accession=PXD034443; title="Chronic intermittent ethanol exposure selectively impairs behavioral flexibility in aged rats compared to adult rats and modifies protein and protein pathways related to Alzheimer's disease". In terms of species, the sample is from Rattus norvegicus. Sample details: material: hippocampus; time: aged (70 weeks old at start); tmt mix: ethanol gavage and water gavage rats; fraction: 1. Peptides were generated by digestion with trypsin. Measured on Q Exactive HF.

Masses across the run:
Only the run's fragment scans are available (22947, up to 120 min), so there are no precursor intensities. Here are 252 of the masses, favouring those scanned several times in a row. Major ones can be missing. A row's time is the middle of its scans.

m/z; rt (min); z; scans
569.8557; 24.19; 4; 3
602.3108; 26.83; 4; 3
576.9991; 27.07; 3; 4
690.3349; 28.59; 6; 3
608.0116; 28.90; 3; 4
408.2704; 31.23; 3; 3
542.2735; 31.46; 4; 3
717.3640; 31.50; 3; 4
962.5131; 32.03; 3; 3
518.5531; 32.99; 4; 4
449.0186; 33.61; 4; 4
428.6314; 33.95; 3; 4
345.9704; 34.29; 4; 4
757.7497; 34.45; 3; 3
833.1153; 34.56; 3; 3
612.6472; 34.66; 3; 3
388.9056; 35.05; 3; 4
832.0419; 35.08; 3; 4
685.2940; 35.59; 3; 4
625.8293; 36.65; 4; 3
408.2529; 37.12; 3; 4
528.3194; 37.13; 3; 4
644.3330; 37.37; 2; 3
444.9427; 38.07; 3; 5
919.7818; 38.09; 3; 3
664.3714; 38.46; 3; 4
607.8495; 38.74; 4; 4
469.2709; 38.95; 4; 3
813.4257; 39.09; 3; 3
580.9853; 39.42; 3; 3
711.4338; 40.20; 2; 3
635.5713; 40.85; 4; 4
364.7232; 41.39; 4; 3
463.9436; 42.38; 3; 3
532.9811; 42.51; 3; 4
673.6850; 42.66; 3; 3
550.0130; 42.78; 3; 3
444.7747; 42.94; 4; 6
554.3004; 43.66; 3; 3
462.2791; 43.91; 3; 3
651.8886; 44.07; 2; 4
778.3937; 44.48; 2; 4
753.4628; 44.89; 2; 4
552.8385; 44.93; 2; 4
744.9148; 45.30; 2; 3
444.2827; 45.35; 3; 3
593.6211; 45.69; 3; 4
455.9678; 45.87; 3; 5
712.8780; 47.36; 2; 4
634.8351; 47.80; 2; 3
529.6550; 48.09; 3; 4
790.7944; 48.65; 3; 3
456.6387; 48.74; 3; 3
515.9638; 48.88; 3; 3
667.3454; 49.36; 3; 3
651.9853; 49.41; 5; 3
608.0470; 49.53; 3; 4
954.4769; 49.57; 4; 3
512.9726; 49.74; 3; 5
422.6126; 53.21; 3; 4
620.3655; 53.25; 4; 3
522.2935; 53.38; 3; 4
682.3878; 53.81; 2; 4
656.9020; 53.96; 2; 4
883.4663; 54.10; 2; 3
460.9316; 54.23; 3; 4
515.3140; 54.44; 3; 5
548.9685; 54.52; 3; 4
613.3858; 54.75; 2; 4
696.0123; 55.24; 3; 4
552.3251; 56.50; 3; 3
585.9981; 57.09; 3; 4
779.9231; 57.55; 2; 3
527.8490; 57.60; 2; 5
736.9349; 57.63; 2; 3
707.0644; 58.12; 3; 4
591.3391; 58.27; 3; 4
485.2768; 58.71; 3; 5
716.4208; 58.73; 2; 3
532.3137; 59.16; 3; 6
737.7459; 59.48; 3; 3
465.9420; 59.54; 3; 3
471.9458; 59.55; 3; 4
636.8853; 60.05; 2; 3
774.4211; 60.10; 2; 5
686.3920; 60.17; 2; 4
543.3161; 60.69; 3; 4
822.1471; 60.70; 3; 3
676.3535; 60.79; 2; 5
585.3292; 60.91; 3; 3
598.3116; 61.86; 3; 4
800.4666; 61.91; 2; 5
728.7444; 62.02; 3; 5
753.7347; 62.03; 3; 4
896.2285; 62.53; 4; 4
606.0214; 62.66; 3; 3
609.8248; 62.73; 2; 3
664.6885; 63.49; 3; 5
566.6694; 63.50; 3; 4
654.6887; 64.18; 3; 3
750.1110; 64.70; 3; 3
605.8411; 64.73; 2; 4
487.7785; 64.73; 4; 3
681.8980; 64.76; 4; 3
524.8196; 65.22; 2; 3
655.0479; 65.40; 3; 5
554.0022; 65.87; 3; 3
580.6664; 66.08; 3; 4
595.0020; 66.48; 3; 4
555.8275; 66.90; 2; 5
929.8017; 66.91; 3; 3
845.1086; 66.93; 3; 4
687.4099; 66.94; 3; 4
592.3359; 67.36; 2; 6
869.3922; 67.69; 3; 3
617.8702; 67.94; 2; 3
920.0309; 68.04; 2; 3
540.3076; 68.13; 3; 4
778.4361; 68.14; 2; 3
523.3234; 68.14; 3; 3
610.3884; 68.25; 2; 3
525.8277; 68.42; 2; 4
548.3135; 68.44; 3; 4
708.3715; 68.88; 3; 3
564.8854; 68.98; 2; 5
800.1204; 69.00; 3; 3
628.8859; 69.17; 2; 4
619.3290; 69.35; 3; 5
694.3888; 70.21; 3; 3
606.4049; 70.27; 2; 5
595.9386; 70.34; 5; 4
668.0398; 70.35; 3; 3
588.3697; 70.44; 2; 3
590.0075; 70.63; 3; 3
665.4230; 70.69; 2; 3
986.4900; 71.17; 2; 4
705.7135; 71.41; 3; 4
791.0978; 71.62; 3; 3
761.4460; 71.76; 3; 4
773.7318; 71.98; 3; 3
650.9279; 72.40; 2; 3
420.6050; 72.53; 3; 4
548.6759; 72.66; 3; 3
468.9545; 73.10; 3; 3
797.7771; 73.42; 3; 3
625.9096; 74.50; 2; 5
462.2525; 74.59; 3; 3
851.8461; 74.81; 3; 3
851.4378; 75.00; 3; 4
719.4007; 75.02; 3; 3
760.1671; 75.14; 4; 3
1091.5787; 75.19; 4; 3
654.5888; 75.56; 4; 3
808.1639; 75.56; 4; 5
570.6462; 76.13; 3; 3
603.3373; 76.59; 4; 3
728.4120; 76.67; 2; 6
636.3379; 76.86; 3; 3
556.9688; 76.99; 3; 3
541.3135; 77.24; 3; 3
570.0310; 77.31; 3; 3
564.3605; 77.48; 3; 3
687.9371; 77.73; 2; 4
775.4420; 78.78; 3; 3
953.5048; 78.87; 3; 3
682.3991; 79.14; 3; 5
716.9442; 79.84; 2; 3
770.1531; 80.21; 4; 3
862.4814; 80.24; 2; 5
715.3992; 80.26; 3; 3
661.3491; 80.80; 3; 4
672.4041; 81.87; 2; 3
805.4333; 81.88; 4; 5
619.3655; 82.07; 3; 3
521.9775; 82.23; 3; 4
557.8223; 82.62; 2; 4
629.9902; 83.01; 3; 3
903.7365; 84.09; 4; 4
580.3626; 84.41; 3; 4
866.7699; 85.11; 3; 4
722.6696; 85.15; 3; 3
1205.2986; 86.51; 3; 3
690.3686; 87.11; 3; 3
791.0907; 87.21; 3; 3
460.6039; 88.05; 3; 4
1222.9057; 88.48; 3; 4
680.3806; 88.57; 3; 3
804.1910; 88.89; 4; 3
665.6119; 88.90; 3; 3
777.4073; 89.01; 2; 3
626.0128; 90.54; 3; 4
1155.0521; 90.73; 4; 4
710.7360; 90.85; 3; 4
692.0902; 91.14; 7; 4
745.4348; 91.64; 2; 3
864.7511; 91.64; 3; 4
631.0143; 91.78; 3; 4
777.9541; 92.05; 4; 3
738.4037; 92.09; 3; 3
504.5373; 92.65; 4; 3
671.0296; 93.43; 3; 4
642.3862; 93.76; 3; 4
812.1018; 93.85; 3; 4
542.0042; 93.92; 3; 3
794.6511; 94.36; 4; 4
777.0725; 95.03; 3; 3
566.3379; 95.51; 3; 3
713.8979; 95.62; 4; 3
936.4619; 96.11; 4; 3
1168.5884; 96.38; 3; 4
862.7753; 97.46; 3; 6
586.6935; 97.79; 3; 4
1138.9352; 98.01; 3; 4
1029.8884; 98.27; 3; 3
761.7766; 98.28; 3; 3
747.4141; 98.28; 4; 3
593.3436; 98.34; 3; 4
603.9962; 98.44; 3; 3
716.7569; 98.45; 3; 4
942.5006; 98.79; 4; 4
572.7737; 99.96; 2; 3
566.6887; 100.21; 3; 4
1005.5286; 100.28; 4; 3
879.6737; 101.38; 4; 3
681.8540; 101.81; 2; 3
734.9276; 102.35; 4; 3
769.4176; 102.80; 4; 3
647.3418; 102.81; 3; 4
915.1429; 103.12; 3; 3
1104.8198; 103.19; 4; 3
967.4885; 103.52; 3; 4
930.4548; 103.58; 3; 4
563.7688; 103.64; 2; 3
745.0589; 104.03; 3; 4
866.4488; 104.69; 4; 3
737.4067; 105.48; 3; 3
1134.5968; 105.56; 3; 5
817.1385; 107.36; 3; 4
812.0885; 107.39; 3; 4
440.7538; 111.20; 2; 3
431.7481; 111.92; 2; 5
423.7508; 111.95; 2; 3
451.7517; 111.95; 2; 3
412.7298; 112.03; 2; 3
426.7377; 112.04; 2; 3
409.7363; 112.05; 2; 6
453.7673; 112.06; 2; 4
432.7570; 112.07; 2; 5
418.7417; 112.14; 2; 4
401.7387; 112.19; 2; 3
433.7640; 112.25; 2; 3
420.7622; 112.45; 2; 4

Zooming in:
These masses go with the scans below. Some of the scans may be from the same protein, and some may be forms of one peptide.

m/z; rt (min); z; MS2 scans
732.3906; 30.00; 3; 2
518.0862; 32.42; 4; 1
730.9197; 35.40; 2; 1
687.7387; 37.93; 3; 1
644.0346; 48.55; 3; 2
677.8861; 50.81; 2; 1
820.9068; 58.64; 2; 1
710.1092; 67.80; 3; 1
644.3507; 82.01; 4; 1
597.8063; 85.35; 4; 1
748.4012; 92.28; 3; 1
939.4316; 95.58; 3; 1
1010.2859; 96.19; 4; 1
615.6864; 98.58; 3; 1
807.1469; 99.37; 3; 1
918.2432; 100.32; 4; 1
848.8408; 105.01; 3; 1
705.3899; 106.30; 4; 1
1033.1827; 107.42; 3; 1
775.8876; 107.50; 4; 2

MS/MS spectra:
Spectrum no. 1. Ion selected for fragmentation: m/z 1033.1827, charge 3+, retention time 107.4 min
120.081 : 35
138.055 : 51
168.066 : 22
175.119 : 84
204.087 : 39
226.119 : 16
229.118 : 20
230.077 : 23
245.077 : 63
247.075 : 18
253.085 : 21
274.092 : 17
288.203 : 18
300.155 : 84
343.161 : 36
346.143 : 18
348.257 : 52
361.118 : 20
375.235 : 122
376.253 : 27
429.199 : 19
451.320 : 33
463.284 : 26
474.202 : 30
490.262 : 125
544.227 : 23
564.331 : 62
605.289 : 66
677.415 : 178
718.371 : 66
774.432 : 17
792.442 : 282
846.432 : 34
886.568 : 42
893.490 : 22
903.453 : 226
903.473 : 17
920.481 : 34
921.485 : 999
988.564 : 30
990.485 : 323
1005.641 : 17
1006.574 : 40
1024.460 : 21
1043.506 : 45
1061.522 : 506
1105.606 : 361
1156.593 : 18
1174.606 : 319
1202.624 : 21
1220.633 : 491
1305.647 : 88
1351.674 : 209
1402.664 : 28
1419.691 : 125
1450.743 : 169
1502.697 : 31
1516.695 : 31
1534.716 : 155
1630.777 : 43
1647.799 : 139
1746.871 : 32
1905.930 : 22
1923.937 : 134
Peak identities: {"175.119": "y1", "288.203": "y2", "375.235": "y3", "490.262": "y4", "605.289": "y5", "718.371": "y6", "846.432": "y7", "903.453": "y8", "990.485": "y9", "1061.522": "y10", "1174.606": "y11", "1305.647": "y12", "1419.691": "y13", "1534.716": "y14", "1647.799": "y15", "1746.871": "y16", "376.253": "b1", "463.284": "b2", "564.331": "b3", "677.415": "b4", "792.442": "b5", "921.485": "b6", "1105.606": "b8", "1220.633": "b9", "1351.674": "b10", "1450.743": "b11", "1923.937": "b15", "1043.506": "y10-H2O", "1156.593": "y11-H2O", "1402.664": "y13-NH3", "1516.695": "y14-H2O", "1630.777": "y15-NH3", "774.432": "b5-H2O", "903.473": "b6-H2O", "1202.624": "b9-H2O", "1905.930": "b15-H2O", "348.257": "a1", "893.490": "a6", "229.118": "internal-LD", "230.077": "internal-DN", "245.077": "internal-DE", "247.075": "internal-DM", "300.155": "internal-IAD", "343.161": "internal-LDN", "346.143": "internal-DMV", "361.118": "internal-DNM", "429.199": "internal-DEIA", "474.202": "internal-LDNM"}
Assignment: [TMTpro]-ASTLDEIADMVLDNMIASGQLDDSIR (prob. 0.99)
Protein: Sodium bicarbonate cotransporter 3 (Slc4a7, Q9R1N3)

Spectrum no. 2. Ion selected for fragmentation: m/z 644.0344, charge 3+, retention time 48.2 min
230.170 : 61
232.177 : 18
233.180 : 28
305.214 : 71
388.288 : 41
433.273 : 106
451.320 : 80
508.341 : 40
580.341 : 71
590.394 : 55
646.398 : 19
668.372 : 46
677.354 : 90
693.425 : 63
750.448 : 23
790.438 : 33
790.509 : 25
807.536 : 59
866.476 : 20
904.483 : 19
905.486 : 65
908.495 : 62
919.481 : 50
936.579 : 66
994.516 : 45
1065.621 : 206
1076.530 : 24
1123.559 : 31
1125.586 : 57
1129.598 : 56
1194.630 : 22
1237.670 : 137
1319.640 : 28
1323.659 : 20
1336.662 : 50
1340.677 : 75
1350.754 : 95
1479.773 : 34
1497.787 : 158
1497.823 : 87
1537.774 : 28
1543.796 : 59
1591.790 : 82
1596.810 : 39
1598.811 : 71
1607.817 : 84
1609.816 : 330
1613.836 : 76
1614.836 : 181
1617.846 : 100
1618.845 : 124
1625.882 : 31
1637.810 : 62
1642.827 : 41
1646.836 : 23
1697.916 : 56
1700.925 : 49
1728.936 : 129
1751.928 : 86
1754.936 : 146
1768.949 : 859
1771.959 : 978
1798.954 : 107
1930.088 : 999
Peak identities: {"451.320": "y1", "807.536": "y4", "936.579": "y5", "1065.621": "y6", "1237.670": "y8", "1350.754": "y9", "1497.823": "y10", "433.273": "b1", "580.341": "b2", "693.425": "b3", "750.448": "b4", "994.516": "b6", "1123.559": "b7", "1479.773": "b10", "590.394": "y2-NH3", "790.509": "y4-NH3", "1930.088": "precursor", "305.214": "tag ion"}
Assignment: [TMTpro]-QFLGDEETVRK[TMTpro] (prob. 0.99)
Protein: Phosphoglycerate mutase 1 (Pgam1, P25113)

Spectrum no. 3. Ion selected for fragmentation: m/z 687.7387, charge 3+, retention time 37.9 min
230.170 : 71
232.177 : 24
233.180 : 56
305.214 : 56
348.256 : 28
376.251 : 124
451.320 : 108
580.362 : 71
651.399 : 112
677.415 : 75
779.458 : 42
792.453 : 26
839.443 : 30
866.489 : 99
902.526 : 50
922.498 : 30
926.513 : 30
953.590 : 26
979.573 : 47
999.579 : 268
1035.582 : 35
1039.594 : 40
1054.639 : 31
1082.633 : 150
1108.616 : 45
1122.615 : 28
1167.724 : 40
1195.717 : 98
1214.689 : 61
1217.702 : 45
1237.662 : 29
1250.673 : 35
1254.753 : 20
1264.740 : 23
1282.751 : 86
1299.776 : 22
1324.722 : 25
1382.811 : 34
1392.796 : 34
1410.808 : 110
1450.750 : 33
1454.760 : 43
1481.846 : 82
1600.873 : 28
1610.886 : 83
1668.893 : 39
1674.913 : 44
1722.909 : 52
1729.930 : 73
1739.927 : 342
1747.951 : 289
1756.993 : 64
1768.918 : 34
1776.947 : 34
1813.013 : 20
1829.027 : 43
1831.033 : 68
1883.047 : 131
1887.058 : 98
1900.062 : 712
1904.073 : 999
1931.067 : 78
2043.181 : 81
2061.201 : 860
Peak identities: {"451.320": "y1", "580.362": "y2", "651.399": "y3", "779.458": "y4", "866.489": "y5", "979.573": "y6", "1108.616": "y7", "1237.662": "y8", "953.590": "b3", "1082.633": "b4", "1195.717": "b5", "1282.751": "b6", "1410.808": "b7", "1481.846": "b8", "1610.886": "b9", "1264.740": "b6-H2O", "1392.796": "b7-H2O", "1054.639": "a4", "1167.724": "a5", "1254.753": "a6", "1382.811": "a7", "2061.201": "precursor", "305.214": "tag ion"}
Assignment: [TMTpro]-SK[TMTpro]EELSQAEK[TMTpro] (prob. 0.99)
Protein: Disabled homolog 2-interacting protein (Dab2ip, Q6P730)

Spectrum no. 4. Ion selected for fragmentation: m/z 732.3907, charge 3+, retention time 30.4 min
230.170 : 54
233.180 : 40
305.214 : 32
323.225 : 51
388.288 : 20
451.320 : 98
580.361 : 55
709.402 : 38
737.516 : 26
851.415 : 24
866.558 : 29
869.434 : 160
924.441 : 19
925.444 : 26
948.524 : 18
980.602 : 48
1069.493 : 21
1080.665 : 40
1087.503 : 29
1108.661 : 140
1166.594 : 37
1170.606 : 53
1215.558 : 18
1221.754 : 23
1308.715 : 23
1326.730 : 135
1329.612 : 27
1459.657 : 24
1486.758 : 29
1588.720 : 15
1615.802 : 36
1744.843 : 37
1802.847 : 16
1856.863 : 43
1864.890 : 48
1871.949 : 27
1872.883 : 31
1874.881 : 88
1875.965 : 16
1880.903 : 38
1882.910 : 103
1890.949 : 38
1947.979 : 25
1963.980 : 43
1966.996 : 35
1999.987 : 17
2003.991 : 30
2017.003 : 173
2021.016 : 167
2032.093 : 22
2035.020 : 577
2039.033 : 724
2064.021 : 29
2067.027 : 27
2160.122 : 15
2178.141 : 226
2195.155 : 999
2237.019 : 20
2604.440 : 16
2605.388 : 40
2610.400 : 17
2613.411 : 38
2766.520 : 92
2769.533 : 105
Peak identities: {"451.320": "y1", "580.361": "y2", "709.402": "y3", "869.434": "y4", "1087.503": "y5", "1215.558": "y6", "1329.612": "y7", "737.516": "b1", "866.558": "b2", "980.602": "b3", "1108.661": "b4", "1326.730": "b5", "1486.758": "b6", "1615.802": "b7", "1744.843": "b8", "1069.493": "y5-H2O", "1308.715": "b5-H2O", "1080.665": "a4", "2195.155": "precursor", "305.214": "tag ion"}
Assignment: [TMTpro]-K[TMTpro]ENQW[Dioxidation]C[Carbamidomethyl]EEK[TMTpro] (prob. 0.90)
Protein: S-phase kinase-associated protein 1 (Skp1, Q6PEC4)

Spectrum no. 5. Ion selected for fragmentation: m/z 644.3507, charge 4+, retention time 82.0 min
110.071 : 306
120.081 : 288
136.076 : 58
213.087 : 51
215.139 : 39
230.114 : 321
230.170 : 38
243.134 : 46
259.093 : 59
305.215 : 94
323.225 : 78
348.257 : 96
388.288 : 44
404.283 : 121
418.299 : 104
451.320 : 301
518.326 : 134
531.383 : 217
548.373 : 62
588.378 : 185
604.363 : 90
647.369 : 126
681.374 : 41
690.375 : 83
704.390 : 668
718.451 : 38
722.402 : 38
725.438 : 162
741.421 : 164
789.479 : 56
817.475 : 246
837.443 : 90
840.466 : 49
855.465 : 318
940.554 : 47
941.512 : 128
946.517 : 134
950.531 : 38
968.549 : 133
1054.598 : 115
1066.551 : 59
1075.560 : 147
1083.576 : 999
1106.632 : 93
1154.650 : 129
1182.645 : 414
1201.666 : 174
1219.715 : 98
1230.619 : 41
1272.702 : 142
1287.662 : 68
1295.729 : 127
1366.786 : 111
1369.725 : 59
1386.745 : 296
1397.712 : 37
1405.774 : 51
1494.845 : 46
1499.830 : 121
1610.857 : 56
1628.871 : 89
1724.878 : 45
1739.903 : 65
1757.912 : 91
Peak identities: {"451.320": "y1", "588.378": "y2", "725.438": "y3", "840.466": "y4", "941.512": "y5", "1054.598": "y6", "1201.666": "y7", "1272.702": "y8", "1386.745": "y9", "1499.830": "y10", "1628.871": "y11", "1757.912": "y12", "404.283": "b1", "518.326": "b2", "647.369": "b3", "704.390": "b4", "817.475": "b5", "946.517": "b6", "1075.560": "b7", "1369.725": "y9-NH3", "1610.857": "y11-H2O", "1739.903": "y12-H2O", "789.479": "a5", "215.139": "internal-LT", "243.134": "internal-LE", "259.093": "internal-EE", "110.071": "immonium H", "120.081": "immonium F", "305.215": "tag ion"}
Assignment: [TMTpro]-VNEGLEEINAFLTDHHK[TMTpro] (prob. 0.99)
Protein: Phosphatidylinositol-specific phospholipase C, X domain containing 3 (Plcxd3, D4A1H2)

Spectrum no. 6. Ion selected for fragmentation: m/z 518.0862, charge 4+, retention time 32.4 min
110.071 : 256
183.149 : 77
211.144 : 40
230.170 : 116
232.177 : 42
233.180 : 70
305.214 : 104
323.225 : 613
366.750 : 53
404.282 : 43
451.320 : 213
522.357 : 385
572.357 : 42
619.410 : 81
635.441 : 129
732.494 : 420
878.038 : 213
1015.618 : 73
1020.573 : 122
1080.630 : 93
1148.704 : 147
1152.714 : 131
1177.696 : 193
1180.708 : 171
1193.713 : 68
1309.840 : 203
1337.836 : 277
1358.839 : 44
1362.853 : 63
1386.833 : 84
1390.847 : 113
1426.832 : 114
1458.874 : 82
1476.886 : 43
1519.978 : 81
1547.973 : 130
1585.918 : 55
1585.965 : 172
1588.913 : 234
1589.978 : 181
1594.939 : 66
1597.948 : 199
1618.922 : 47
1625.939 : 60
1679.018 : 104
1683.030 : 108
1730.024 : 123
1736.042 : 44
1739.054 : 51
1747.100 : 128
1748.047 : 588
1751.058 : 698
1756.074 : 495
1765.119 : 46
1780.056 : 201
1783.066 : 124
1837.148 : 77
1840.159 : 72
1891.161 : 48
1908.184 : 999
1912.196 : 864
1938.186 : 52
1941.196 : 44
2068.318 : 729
Peak identities: none
Assignment: none found

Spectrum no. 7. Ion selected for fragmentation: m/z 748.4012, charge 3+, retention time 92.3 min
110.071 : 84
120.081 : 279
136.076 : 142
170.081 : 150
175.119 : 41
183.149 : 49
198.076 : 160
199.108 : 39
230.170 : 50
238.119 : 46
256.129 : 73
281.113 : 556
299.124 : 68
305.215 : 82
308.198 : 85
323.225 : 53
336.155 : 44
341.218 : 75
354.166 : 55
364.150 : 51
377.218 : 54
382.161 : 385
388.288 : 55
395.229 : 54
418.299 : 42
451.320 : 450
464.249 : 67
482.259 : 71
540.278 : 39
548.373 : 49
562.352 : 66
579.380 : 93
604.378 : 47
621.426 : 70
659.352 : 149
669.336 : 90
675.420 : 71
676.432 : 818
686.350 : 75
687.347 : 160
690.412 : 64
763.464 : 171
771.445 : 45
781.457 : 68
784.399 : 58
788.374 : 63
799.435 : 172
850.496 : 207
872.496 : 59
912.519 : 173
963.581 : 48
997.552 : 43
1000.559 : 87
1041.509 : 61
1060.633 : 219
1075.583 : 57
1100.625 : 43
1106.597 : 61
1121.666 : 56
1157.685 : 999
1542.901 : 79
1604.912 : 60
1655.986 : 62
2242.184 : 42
Peak identities: {"175.119": "y1", "771.445": "y8", "872.496": "y9", "1106.597": "y11", "784.399": "y15^2+", "604.378": "b2", "675.420": "b3", "120.081": "immonium F", "305.215": "tag ion"}
Assignment: [TMTpro]-WLATQTMSFTGQLGAGIR via the M+1 peak (prob. 0.30); else [TMTpro]-WLATQ[Deamidated]TMSFTGQLGAGIR (prob. 0.15)
Either deamidation, or the instrument picked a heavier isotope.
Protein: Phosphatidylinositol-specific phospholipase C, X domain containing 3 (Plcxd3, D4A1H2), if the peptide is right

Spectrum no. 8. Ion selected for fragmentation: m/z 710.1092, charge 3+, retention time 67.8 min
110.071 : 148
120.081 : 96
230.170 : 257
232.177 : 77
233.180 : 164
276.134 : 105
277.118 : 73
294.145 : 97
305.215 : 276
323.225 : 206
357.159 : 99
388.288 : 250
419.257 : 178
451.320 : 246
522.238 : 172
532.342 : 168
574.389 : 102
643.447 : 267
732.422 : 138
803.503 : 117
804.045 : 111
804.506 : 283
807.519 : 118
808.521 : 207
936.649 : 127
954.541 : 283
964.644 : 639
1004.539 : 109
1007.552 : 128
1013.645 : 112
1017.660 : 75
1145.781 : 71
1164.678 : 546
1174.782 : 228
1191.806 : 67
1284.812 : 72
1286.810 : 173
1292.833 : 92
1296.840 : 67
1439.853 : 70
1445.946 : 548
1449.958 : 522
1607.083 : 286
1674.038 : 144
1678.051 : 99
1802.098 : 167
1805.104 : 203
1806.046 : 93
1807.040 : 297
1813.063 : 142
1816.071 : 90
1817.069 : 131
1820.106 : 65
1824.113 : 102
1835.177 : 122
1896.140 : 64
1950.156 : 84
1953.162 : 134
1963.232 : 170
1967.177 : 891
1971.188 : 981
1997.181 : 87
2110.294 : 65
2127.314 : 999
Peak identities: {"294.145": "y2", "522.238": "y4", "954.541": "y5", "1164.678": "y7", "419.257": "b1", "532.342": "b2", "964.644": "b3", "1174.782": "b5", "1607.083": "b6", "804.045": "b6^2+", "1835.177": "b8", "1963.232": "b9", "276.134": "y2-H2O", "277.118": "y2-NH3", "936.649": "a3", "357.159": "internal-PMQ", "643.447": "internal-LK[TMTpro]P", "120.081": "immonium F", "305.215": "tag ion"}
Assignment: [TMTpro]-NLK[TMTpro]PIK[TMTpro]PMQF (prob. 0.99)
Protein: Phosphoglycerate mutase 1 (Pgam1, P25113)

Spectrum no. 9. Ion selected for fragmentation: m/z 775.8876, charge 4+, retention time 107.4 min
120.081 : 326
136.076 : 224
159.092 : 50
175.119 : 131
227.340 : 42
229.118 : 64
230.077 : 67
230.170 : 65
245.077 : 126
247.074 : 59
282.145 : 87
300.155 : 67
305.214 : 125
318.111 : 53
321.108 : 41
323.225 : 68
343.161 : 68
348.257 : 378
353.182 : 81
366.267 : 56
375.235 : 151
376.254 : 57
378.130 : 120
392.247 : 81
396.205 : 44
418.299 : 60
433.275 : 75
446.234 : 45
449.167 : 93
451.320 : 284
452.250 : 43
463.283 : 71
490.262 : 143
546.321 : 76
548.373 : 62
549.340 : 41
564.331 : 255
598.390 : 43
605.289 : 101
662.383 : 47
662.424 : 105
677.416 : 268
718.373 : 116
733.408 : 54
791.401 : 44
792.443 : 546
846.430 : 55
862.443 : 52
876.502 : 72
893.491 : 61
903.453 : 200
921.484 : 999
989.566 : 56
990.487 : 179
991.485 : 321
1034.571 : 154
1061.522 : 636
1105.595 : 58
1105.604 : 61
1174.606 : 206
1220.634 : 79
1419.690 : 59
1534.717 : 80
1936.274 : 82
Peak identities: {"175.119": "y1", "375.235": "y3", "490.262": "y4", "605.289": "y5", "718.373": "y6", "846.430": "y7", "903.453": "y8", "990.487": "y9", "1061.522": "y10", "1174.606": "y11", "1419.690": "y13", "1534.717": "y14", "376.254": "b1", "463.283": "b2", "564.331": "b3", "677.416": "b4", "792.443": "b5", "921.484": "b6", "1034.571": "b7", "1105.604": "b8", "1220.634": "b9", "546.321": "b3-H2O", "348.257": "a1", "893.491": "a6", "229.118": "internal-LD", "230.077": "internal-DN", "245.077": "internal-DE", "247.074": "internal-DM", "300.155": "internal-IAD", "318.111": "internal-ADM", "343.161": "internal-LDN", "305.214": "tag ion", "991.485": "y9 iso1"}
Assignment: [TMTpro]-ASTLDEIADMVLDNMIASGQLDDSIR via the M+3 peak (prob. 0.55); else [TMTpro]-ASTLDEIADMVLDN[Deamidated]MIASGQLDDSIR via the M+2 peak (prob. 0.30)
Either deamidation, or the instrument picked a heavier isotope.
Protein: Sodium bicarbonate cotransporter 3 (Slc4a7, Q9R1N3)

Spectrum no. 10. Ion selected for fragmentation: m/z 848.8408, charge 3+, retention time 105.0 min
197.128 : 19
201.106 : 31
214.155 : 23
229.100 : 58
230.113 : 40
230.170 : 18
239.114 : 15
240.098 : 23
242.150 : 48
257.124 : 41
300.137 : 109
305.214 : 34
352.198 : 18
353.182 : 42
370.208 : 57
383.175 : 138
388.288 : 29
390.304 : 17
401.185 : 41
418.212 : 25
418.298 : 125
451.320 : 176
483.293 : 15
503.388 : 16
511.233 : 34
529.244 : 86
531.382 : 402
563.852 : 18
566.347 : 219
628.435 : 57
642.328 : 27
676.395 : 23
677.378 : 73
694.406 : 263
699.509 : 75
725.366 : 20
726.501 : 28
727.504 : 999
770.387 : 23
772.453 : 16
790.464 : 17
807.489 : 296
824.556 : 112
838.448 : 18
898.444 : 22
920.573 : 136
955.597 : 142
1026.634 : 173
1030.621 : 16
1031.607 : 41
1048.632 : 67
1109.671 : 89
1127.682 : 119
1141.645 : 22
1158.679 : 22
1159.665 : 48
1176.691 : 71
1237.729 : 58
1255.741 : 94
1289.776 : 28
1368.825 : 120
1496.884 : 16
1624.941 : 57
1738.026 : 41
Peak identities: {"451.320": "y1", "566.347": "y2", "694.406": "y3", "807.489": "y4", "920.573": "y5", "1048.632": "y6", "1176.691": "y7", "1289.776": "y8", "418.298": "b1", "531.382": "b2", "628.435": "b3", "727.504": "b4", "824.556": "b5", "955.597": "b6", "1026.634": "b7", "1127.682": "b8", "1255.741": "b9", "1368.825": "b10", "1496.884": "b11", "1624.941": "b12", "1738.026": "b13", "676.395": "y3-H2O", "677.378": "y3-NH3", "790.464": "y4-NH3", "1030.621": "y6-H2O", "1031.607": "y6-NH3", "1158.679": "y7-H2O", "1159.665": "y7-NH3", "1109.671": "b8-H2O", "1237.729": "b9-H2O", "390.304": "a1", "503.388": "a2", "699.509": "a4", "197.128": "internal-PV", "201.106": "internal-PM-CO", "214.155": "internal-QI-CO", "229.100": "internal-PM", "230.113": "internal-TQ", "242.150": "internal-QI", "257.124": "internal-QQ", "300.137": "internal-PMA", "370.208": "internal-QIQ", "401.185": "internal-PMAT", "483.293": "internal-IQQL", "529.244": "internal-PMATQ", "642.328": "internal-PMATQI", "305.214": "tag ion"}
Assignment: [TMTpro]-LIPVPMATQIQQLLQDK[TMTpro] (prob. 0.99)
Protein: VPS39 subunit of HOPS complex (Vps39, A0A0G2KA50)

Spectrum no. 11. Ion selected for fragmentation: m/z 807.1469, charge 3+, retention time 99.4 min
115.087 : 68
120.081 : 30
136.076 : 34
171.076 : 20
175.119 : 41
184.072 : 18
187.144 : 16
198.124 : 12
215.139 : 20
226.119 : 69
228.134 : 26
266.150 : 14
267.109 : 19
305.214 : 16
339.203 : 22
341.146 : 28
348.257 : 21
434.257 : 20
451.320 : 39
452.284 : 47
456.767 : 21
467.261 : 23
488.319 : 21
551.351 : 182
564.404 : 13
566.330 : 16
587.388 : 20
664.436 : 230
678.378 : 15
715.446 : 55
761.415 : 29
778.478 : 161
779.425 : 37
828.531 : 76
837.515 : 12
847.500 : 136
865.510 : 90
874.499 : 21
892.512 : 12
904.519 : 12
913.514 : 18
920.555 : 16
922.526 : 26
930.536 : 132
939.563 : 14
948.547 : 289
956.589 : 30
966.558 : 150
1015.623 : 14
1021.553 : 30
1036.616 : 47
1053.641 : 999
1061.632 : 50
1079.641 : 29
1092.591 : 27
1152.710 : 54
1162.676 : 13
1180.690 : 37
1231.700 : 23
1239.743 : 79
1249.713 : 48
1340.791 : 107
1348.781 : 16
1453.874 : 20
Peak identities: {"175.119": "y1", "488.319": "y4", "587.388": "y5", "715.446": "y6", "828.531": "y7", "956.589": "y8", "1053.641": "y9", "1152.710": "y10", "1239.743": "y11", "1340.791": "y12", "1453.874": "y13", "452.284": "b1", "551.351": "b2", "664.436": "b3", "778.478": "b4", "865.510": "b5", "966.558": "b6", "1079.641": "b7", "1180.690": "b8", "939.563": "y8-NH3", "1036.616": "y9-NH3", "847.500": "b5-H2O", "948.547": "b6-H2O", "1061.632": "b7-H2O", "1162.676": "b8-H2O", "1249.713": "b9-H2O", "1348.781": "b10-H2O", "837.515": "a5", "187.144": "internal-TI-CO", "198.124": "internal-PQ-CO", "215.139": "internal-TI", "226.119": "internal-PQ", "228.134": "internal-LN", "339.203": "internal-PQI", "467.261": "internal-PQIQ", "566.330": "internal-PQIQV", "120.081": "immonium F", "305.214": "tag ion"}
Assignment: [TMTpro]-FVLNSTITSVPQIQVSLLR (prob. 0.99)
Protein: Dual E2 ubiquitin-conjugating enzyme/E3 ubiquitin-protein ligase BIRC6 (Birc6, A0A0G2JZ53)

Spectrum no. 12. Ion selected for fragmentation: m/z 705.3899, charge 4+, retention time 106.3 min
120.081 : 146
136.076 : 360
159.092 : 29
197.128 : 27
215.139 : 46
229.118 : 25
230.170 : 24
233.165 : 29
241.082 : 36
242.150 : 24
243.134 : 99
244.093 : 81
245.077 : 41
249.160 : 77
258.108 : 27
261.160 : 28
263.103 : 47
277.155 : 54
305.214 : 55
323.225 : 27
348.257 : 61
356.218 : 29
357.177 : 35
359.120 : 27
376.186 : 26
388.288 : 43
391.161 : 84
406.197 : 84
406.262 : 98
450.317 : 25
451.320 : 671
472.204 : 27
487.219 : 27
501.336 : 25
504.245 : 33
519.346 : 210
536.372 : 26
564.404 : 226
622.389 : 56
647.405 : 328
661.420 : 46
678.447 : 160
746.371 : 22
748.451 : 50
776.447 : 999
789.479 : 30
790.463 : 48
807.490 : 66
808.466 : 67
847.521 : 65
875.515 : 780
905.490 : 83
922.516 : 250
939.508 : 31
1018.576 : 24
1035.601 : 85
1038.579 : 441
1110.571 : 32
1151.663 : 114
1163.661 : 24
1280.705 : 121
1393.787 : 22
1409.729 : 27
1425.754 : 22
Peak identities: {"451.320": "y1", "564.404": "y2", "678.447": "y3", "807.490": "y4", "922.516": "y5", "1035.601": "y6", "1163.661": "y7", "1425.754": "y9", "406.262": "b1", "519.346": "b2", "647.405": "b3", "776.447": "b4", "875.515": "b5", "1038.579": "b6", "1151.663": "b7", "1280.705": "b8", "1393.787": "b9", "661.420": "y3-NH3", "789.479": "y4-H2O", "790.463": "y4-NH3", "905.490": "y5-NH3", "1018.576": "y6-NH3", "501.336": "b2-H2O", "748.451": "a4", "847.521": "a5", "215.139": "internal-IE-CO", "229.118": "internal-EV", "233.165": "internal-LF-CO", "242.150": "internal-LQ", "243.134": "internal-IE", "244.093": "internal-DQ", "245.077": "internal-DE", "249.160": "internal-YI-CO", "258.108": "internal-QE", "261.160": "internal-LF", "263.103": "internal-FD", "277.155": "internal-YI", "356.218": "internal-IEL", "357.177": "internal-QEV", "359.120": "internal-DEN", "376.186": "internal-LFD", "391.161": "internal-FDQ", "406.197": "internal-YIE", "472.204": "internal-DQID", "504.245": "internal-LFDQ", "120.081": "immonium F", "136.076": "immonium Y", "305.214": "tag ion"}
Assignment: [TMTpro]-TLQEVYIELFDQIDENLK[TMTpro] (prob. 0.99)
Protein: Erlin-2 (Erlin2, B5DEH2)

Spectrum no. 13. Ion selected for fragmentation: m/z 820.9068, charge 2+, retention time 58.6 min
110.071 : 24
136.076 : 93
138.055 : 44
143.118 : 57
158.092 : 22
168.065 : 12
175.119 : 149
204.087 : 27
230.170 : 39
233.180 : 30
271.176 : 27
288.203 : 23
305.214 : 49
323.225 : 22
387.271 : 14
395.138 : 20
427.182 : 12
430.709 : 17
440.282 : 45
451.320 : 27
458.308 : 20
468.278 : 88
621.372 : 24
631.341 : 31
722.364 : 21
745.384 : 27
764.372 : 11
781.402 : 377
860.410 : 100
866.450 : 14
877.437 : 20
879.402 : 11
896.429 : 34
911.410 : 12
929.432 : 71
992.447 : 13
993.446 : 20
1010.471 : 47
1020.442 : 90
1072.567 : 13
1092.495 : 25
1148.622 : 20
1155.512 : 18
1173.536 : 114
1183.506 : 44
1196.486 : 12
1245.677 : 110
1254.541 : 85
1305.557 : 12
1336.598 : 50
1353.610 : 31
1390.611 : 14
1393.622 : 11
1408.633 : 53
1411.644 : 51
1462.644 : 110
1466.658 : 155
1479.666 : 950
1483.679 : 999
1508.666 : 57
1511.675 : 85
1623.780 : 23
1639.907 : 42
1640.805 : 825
Peak identities: {"175.119": "y1", "288.203": "y2", "387.271": "y3", "458.308": "y4", "621.372": "y5", "781.402": "y6", "896.429": "y7", "1010.471": "y8", "1173.536": "y9", "468.278": "b1", "631.341": "b2", "745.384": "b3", "860.410": "b4", "1020.442": "b5", "1183.506": "b6", "1254.541": "b7", "1353.610": "b8", "158.092": "y1-NH3", "271.176": "y2-NH3", "764.372": "y6-NH3", "879.402": "y7-NH3", "993.446": "y8-NH3", "440.282": "a1", "992.447": "a5", "1155.512": "a6", "1640.805": "precursor", "395.138": "internal-C[Carbamidomethyl]YA", "136.076": "immonium Y", "305.214": "tag ion"}
Assignment: [TMTpro]-YYNDC[Carbamidomethyl]YAVLR (prob. 0.99)
Protein: PRKCA-binding protein (Pick1, Q9EP80)

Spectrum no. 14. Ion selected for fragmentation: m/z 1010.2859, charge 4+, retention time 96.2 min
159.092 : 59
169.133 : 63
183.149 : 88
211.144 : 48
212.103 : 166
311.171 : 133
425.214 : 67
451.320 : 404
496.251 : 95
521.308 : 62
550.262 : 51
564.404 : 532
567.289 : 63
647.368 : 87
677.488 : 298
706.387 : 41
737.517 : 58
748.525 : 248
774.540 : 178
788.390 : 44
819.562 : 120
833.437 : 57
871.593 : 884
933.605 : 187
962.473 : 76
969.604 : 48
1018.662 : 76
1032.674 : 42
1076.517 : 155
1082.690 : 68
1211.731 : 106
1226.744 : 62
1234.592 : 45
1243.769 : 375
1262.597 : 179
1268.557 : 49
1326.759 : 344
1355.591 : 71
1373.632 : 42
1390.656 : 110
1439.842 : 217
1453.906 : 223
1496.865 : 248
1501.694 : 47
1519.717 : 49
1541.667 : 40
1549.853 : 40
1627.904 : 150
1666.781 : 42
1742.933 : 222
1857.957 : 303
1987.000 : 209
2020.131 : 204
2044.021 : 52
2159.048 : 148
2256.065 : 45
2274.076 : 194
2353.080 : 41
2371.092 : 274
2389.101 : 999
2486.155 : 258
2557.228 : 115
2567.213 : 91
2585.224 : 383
Peak identities: {"451.320": "y1", "564.404": "y2", "677.488": "y3", "748.525": "y4", "819.562": "y5", "933.605": "y6", "1032.674": "y7", "1243.769": "y9", "1453.906": "y11", "737.517": "b1", "969.604": "b3", "1082.690": "b4", "1211.731": "b5", "1326.759": "b6", "1439.842": "b7", "1496.865": "b8", "1627.904": "b9", "1742.933": "b10", "1857.957": "b11", "1987.000": "b12", "2044.021": "b13", "2159.048": "b14", "2274.076": "b15", "2389.101": "b16", "2486.155": "b17", "2585.224": "b18", "1226.744": "y9-NH3", "2256.065": "b15-H2O", "2371.092": "b16-H2O", "2567.213": "b18-H2O", "2557.228": "a18", "183.149": "internal-PL-CO", "211.144": "internal-PL", "212.103": "internal-PN", "311.171": "internal-PNV", "425.214": "internal-PNVN", "496.251": "internal-PNVNA", "521.308": "internal-PLPNV", "567.289": "internal-PNVNAA"}
Assignment: [TMTpro]-K[TMTpro]TMLEDLGMDDEGDDDPVPLPNVNAAILK[TMTpro] (prob. 0.99)
Protein: S-phase kinase-associated protein 1 (Skp1, Q6PEC4)

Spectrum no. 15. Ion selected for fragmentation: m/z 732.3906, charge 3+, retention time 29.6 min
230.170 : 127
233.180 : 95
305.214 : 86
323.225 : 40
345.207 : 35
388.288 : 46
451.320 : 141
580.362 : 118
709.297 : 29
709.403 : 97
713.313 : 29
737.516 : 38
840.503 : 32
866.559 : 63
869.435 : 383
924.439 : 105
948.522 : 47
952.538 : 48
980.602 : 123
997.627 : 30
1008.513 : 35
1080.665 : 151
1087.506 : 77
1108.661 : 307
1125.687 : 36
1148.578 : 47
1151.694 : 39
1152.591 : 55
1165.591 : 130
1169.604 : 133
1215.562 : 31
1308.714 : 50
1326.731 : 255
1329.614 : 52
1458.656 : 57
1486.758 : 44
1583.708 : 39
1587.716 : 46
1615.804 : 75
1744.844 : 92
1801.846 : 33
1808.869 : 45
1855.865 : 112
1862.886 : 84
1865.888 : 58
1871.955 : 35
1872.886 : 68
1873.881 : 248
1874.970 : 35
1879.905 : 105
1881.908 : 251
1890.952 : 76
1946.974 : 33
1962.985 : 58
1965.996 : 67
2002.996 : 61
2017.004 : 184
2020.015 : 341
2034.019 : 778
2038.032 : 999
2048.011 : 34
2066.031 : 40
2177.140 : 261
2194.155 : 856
The same precursor as scan 4. Recurring here: that scan's b8, y1, y2, y3, y4, y5, y6 and y7.
Peak identities: {"451.320": "y1", "580.362": "y2", "709.403": "y3", "869.435": "y4", "1087.506": "y5", "1215.562": "y6", "1329.614": "y7", "1458.656": "y8", "737.516": "b1", "866.559": "b2", "980.602": "b3", "1108.661": "b4", "1326.731": "b5", "1486.758": "b6", "1615.804": "b7", "1744.844": "b8", "1308.714": "b5-H2O", "1080.665": "a4", "305.214": "tag ion"}
Assignment: [TMTpro]-K[TMTpro]ENQW[Dioxidation]C[Carbamidomethyl]EEK[TMTpro] (prob. 0.90)
Protein: S-phase kinase-associated protein 1 (Skp1, Q6PEC4)

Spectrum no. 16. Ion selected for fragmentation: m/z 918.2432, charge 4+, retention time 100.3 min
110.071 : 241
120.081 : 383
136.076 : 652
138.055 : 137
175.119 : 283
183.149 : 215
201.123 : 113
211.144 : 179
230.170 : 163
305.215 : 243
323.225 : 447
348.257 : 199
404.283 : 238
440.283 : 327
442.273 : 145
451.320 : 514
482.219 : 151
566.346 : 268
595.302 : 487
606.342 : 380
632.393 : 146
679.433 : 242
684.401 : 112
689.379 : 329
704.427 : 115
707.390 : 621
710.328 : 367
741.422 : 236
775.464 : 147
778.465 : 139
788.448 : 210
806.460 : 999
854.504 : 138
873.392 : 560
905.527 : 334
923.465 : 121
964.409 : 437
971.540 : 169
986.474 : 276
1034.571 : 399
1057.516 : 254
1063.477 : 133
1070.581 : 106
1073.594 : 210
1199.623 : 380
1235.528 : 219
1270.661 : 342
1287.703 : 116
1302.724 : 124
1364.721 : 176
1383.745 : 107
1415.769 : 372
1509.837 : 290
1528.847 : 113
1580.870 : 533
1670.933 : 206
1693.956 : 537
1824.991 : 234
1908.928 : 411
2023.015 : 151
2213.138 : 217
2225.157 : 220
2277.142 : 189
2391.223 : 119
Peak identities: {"451.320": "y1", "566.346": "y2", "679.433": "y3", "971.540": "y5", "442.273": "b1", "684.401": "b3", "741.422": "b4", "854.504": "b5", "1070.581": "b7", "1199.623": "b8", "1270.661": "b9", "1383.745": "b10", "1908.928": "b14", "2277.142": "b18", "2213.138": "b18-CH4SO", "110.071": "immonium H", "136.076": "immonium Y", "305.215": "tag ion"}
Assignment: [TMTpro]-HLEGLSEEAIM[Oxidation]ELNLPTGIPIVYELDK[TMTpro] + a sodium ion in place of a proton (+21.982 Da) (site open) (prob. 0.85)
Protein: Phosphoglycerate mutase 1 (Pgam1, P25113)

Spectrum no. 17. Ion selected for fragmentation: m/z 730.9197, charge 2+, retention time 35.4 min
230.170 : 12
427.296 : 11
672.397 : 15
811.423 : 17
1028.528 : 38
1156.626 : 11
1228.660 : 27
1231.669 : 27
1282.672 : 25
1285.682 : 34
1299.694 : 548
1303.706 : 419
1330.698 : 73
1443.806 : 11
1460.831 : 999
Peak identities: {"811.423": "b5", "1460.831": "precursor"}
Assignment: [TMTpro]-QGVAEAAGK[TMTpro] plus a sodium ion in place of a proton (+21.982 Da), site not determined (prob. 0.40)
Protein: Alpha-synuclein (Snca, P37377), if the peptide is right

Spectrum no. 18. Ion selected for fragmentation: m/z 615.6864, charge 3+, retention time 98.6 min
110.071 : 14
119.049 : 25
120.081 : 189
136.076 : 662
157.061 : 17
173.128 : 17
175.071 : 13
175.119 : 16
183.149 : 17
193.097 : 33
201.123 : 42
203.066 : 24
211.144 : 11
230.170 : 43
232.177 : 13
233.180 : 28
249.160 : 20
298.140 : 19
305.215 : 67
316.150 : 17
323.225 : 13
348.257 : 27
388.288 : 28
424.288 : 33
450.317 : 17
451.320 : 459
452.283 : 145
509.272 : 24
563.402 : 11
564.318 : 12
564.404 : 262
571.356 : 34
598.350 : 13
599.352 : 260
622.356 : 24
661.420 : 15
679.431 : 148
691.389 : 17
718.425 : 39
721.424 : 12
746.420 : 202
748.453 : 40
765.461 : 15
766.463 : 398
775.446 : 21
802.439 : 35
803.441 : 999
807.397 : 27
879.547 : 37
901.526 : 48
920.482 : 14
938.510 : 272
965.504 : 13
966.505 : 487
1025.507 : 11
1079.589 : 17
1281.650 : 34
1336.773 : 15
Peak identities: {"451.320": "y1", "564.404": "y2", "679.431": "y3", "766.463": "y4", "879.547": "y5", "452.283": "b1", "599.352": "b2", "746.420": "b3", "803.441": "b4", "966.505": "b5", "1079.589": "b6", "1281.650": "b8", "661.420": "y3-H2O", "748.453": "y4-H2O", "424.288": "a1", "571.356": "a2", "718.425": "a3", "775.446": "a4", "938.510": "a5", "173.128": "internal-IS-CO", "175.071": "internal-SD-CO", "201.123": "internal-IS", "203.066": "internal-SD", "298.140": "internal-ISD-H2O", "316.150": "internal-ISD", "120.081": "immonium F", "136.076": "immonium Y", "305.215": "tag ion"}
Assignment: [TMTpro]-FFFGYISDLK[TMTpro] (prob. 0.99)
Protein: Leukocyte elastase inhibitor A (Serpinb1a, Q4G075)

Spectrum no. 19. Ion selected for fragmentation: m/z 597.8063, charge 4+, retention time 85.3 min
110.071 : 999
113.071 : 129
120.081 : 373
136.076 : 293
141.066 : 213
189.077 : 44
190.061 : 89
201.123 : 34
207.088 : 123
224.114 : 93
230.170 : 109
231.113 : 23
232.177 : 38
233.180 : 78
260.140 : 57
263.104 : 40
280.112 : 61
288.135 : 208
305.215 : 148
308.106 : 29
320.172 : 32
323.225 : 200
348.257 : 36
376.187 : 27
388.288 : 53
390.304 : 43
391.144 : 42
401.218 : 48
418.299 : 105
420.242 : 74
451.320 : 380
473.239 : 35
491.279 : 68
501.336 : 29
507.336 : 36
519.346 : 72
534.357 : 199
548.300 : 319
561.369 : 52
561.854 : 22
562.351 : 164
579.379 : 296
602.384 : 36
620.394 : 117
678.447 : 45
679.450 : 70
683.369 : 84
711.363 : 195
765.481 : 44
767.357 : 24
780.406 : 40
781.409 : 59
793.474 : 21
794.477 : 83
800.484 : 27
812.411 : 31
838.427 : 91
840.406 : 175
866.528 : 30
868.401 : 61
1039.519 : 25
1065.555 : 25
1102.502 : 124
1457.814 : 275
Peak identities: {"451.320": "y1", "579.379": "y2", "678.447": "y3", "765.481": "y4", "866.528": "y5", "420.242": "b1", "491.279": "b2", "548.300": "b3", "711.363": "b4", "840.406": "b5", "1102.502": "b7", "561.369": "y2-H2O", "562.351": "y2-NH3", "683.369": "a4", "812.411": "a5", "376.187": "internal-FDI", "120.081": "immonium F", "136.076": "immonium Y", "305.215": "tag ion"}
Assignment: [TMTpro]-DAGYEFDIC[Carbamidomethyl]FTSVQK[TMTpro] (prob. 0.99)
Protein: Phosphoglycerate mutase 1 (Pgam1, P25113)

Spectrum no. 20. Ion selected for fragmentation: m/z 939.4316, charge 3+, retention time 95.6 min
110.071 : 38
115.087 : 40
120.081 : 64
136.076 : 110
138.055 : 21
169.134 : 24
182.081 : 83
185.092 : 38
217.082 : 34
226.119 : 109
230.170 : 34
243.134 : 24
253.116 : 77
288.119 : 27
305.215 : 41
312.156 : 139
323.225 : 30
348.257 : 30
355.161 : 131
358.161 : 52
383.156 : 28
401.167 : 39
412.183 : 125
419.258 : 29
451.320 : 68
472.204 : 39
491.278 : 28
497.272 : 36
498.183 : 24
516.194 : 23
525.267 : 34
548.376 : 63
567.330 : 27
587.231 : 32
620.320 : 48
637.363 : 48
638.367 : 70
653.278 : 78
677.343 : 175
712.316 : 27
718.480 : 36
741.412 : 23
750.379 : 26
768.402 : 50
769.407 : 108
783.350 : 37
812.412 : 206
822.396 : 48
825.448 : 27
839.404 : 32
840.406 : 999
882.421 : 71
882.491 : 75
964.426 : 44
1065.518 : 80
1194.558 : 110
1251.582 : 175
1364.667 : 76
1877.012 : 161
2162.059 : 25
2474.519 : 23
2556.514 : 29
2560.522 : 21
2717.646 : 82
Peak identities: {"182.081": "y1", "253.116": "y2", "653.278": "y6", "964.426": "y9", "491.278": "b2", "620.320": "b3", "677.343": "b4", "840.406": "b5", "1065.518": "b7", "1194.558": "b8", "1251.582": "b9", "1364.667": "b10", "822.396": "b5-H2O", "812.412": "a5", "185.092": "internal-PS", "217.082": "internal-SE", "226.119": "internal-PQ", "243.134": "internal-LE", "288.119": "internal-SEA", "312.156": "internal-PVD", "355.161": "internal-PQE", "358.161": "internal-LED", "401.167": "internal-PSSE", "412.183": "internal-PQEG", "472.204": "internal-PSSEA", "525.267": "internal-PQEGI", "136.076": "immonium Y", "305.215": "tag ion"}
Assignment: [TMTpro]-GEEGYPQEGILEDMPVDPSSEAY (prob. 0.99)
Protein: Alpha-synuclein (Snca, P37377)

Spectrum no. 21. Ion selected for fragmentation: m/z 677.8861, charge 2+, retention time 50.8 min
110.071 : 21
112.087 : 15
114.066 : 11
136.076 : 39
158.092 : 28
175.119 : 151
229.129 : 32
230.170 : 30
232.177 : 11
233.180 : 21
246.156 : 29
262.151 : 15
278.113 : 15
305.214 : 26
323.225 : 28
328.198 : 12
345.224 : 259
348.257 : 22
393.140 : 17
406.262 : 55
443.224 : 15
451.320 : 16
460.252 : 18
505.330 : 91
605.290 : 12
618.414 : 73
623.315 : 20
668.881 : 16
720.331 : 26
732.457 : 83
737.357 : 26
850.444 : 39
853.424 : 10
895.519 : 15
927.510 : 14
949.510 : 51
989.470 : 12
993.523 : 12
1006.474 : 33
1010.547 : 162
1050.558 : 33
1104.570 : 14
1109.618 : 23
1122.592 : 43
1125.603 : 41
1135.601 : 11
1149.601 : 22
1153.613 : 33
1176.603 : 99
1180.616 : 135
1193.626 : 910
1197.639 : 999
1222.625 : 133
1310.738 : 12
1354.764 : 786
Peak identities: {"175.119": "y1", "246.156": "y2", "345.224": "y3", "460.252": "y4", "623.315": "y5", "737.357": "y6", "850.444": "y7", "949.510": "y8", "406.262": "b1", "505.330": "b2", "618.414": "b3", "732.457": "b4", "895.519": "b5", "1010.547": "b6", "1109.618": "b7", "158.092": "y1-NH3", "229.129": "y2-NH3", "328.198": "y3-NH3", "443.224": "y4-NH3", "720.331": "y6-NH3", "993.523": "b6-NH3", "668.881": "precursor-H2O^2+", "1354.764": "precursor", "393.140": "internal-NYD", "112.087": "immonium R-NH3", "136.076": "immonium Y", "305.214": "tag ion"}
Assignment: [TMTpro]-TVINYDVAR (prob. 0.99)
Protein: ATP-dependent RNA helicase DDX42 (Ddx42, A0A8I5ZLP6)

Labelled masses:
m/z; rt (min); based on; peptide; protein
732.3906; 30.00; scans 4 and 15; [TMTpro]-K[TMTpro]ENQW[Dioxidation]C[Carbamidomethyl]EEK[TMTpro]; Skp1
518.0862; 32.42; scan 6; not assigned; -
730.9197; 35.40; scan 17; [TMTpro]-QGVAEAAGK[TMTpro] + a sodium ion in place of a proton (+21.982 Da) (site open) (only a guess); Snca, if the peptide is right
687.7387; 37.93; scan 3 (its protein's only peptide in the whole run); [TMTpro]-SK[TMTpro]EELSQAEK[TMTpro]; Dab2ip (rests on one peptide)
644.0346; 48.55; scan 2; [TMTpro]-QFLGDEETVRK[TMTpro]; Pgam1
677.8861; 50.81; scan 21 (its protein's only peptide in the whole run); [TMTpro]-TVINYDVAR; Ddx42 (rests on one peptide)
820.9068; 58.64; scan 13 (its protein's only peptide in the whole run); [TMTpro]-YYNDC[Carbamidomethyl]YAVLR; Pick1 (rests on one peptide)
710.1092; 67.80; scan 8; [TMTpro]-NLK[TMTpro]PIK[TMTpro]PMQF; Pgam1
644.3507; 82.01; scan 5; [TMTpro]-VNEGLEEINAFLTDHHK[TMTpro]; Plcxd3
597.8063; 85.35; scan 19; [TMTpro]-DAGYEFDIC[Carbamidomethyl]FTSVQK[TMTpro]; Pgam1
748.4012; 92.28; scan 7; [TMTpro]-WLATQTMSFTGQLGAGIR via the M+1 peak (only a guess); Plcxd3, if the peptide is right
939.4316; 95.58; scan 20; [TMTpro]-GEEGYPQEGILEDMPVDPSSEAY; Snca
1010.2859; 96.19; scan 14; [TMTpro]-K[TMTpro]TMLEDLGMDDEGDDDPVPLPNVNAAILK[TMTpro]; Skp1
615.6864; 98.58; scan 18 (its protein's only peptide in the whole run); [TMTpro]-FFFGYISDLK[TMTpro]; Serpinb1a (rests on one peptide)
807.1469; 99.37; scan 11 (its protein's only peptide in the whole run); [TMTpro]-FVLNSTITSVPQIQVSLLR; Birc6 (rests on one peptide)
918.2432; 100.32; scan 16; [TMTpro]-HLEGLSEEAIM[Oxidation]ELNLPTGIPIVYELDK[TMTpro] with a sodium ion in place of a proton (+21.982 Da) (unlocalised); Pgam1
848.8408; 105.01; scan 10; [TMTpro]-LIPVPMATQIQQLLQDK[TMTpro]; Vps39
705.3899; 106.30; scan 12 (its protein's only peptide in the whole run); [TMTpro]-TLQEVYIELFDQIDENLK[TMTpro]; Erlin2 (rests on one peptide)
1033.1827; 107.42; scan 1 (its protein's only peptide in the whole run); [TMTpro]-ASTLDEIADMVLDNMIASGQLDDSIR; Slc4a7 (rests on one peptide)
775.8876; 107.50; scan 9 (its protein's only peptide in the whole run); [TMTpro]-ASTLDEIADMVLDNMIASGQLDDSIR via the M+3 peak (uncertain); Slc4a7 (rests on one peptide)

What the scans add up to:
- Scans 2, 8, 16 and 19: 4 peptides of Phosphoglycerate mutase 1 (Pgam1, P25113). These scans cover residues 47-61 and 196-241 of its 254 residues.
- Scans 4, 14 and 15: 2 peptides of S-phase kinase-associated protein 1 (Skp1, Q6PEC4). These scans cover residues 28-56 and 155-163 of its 163 residues.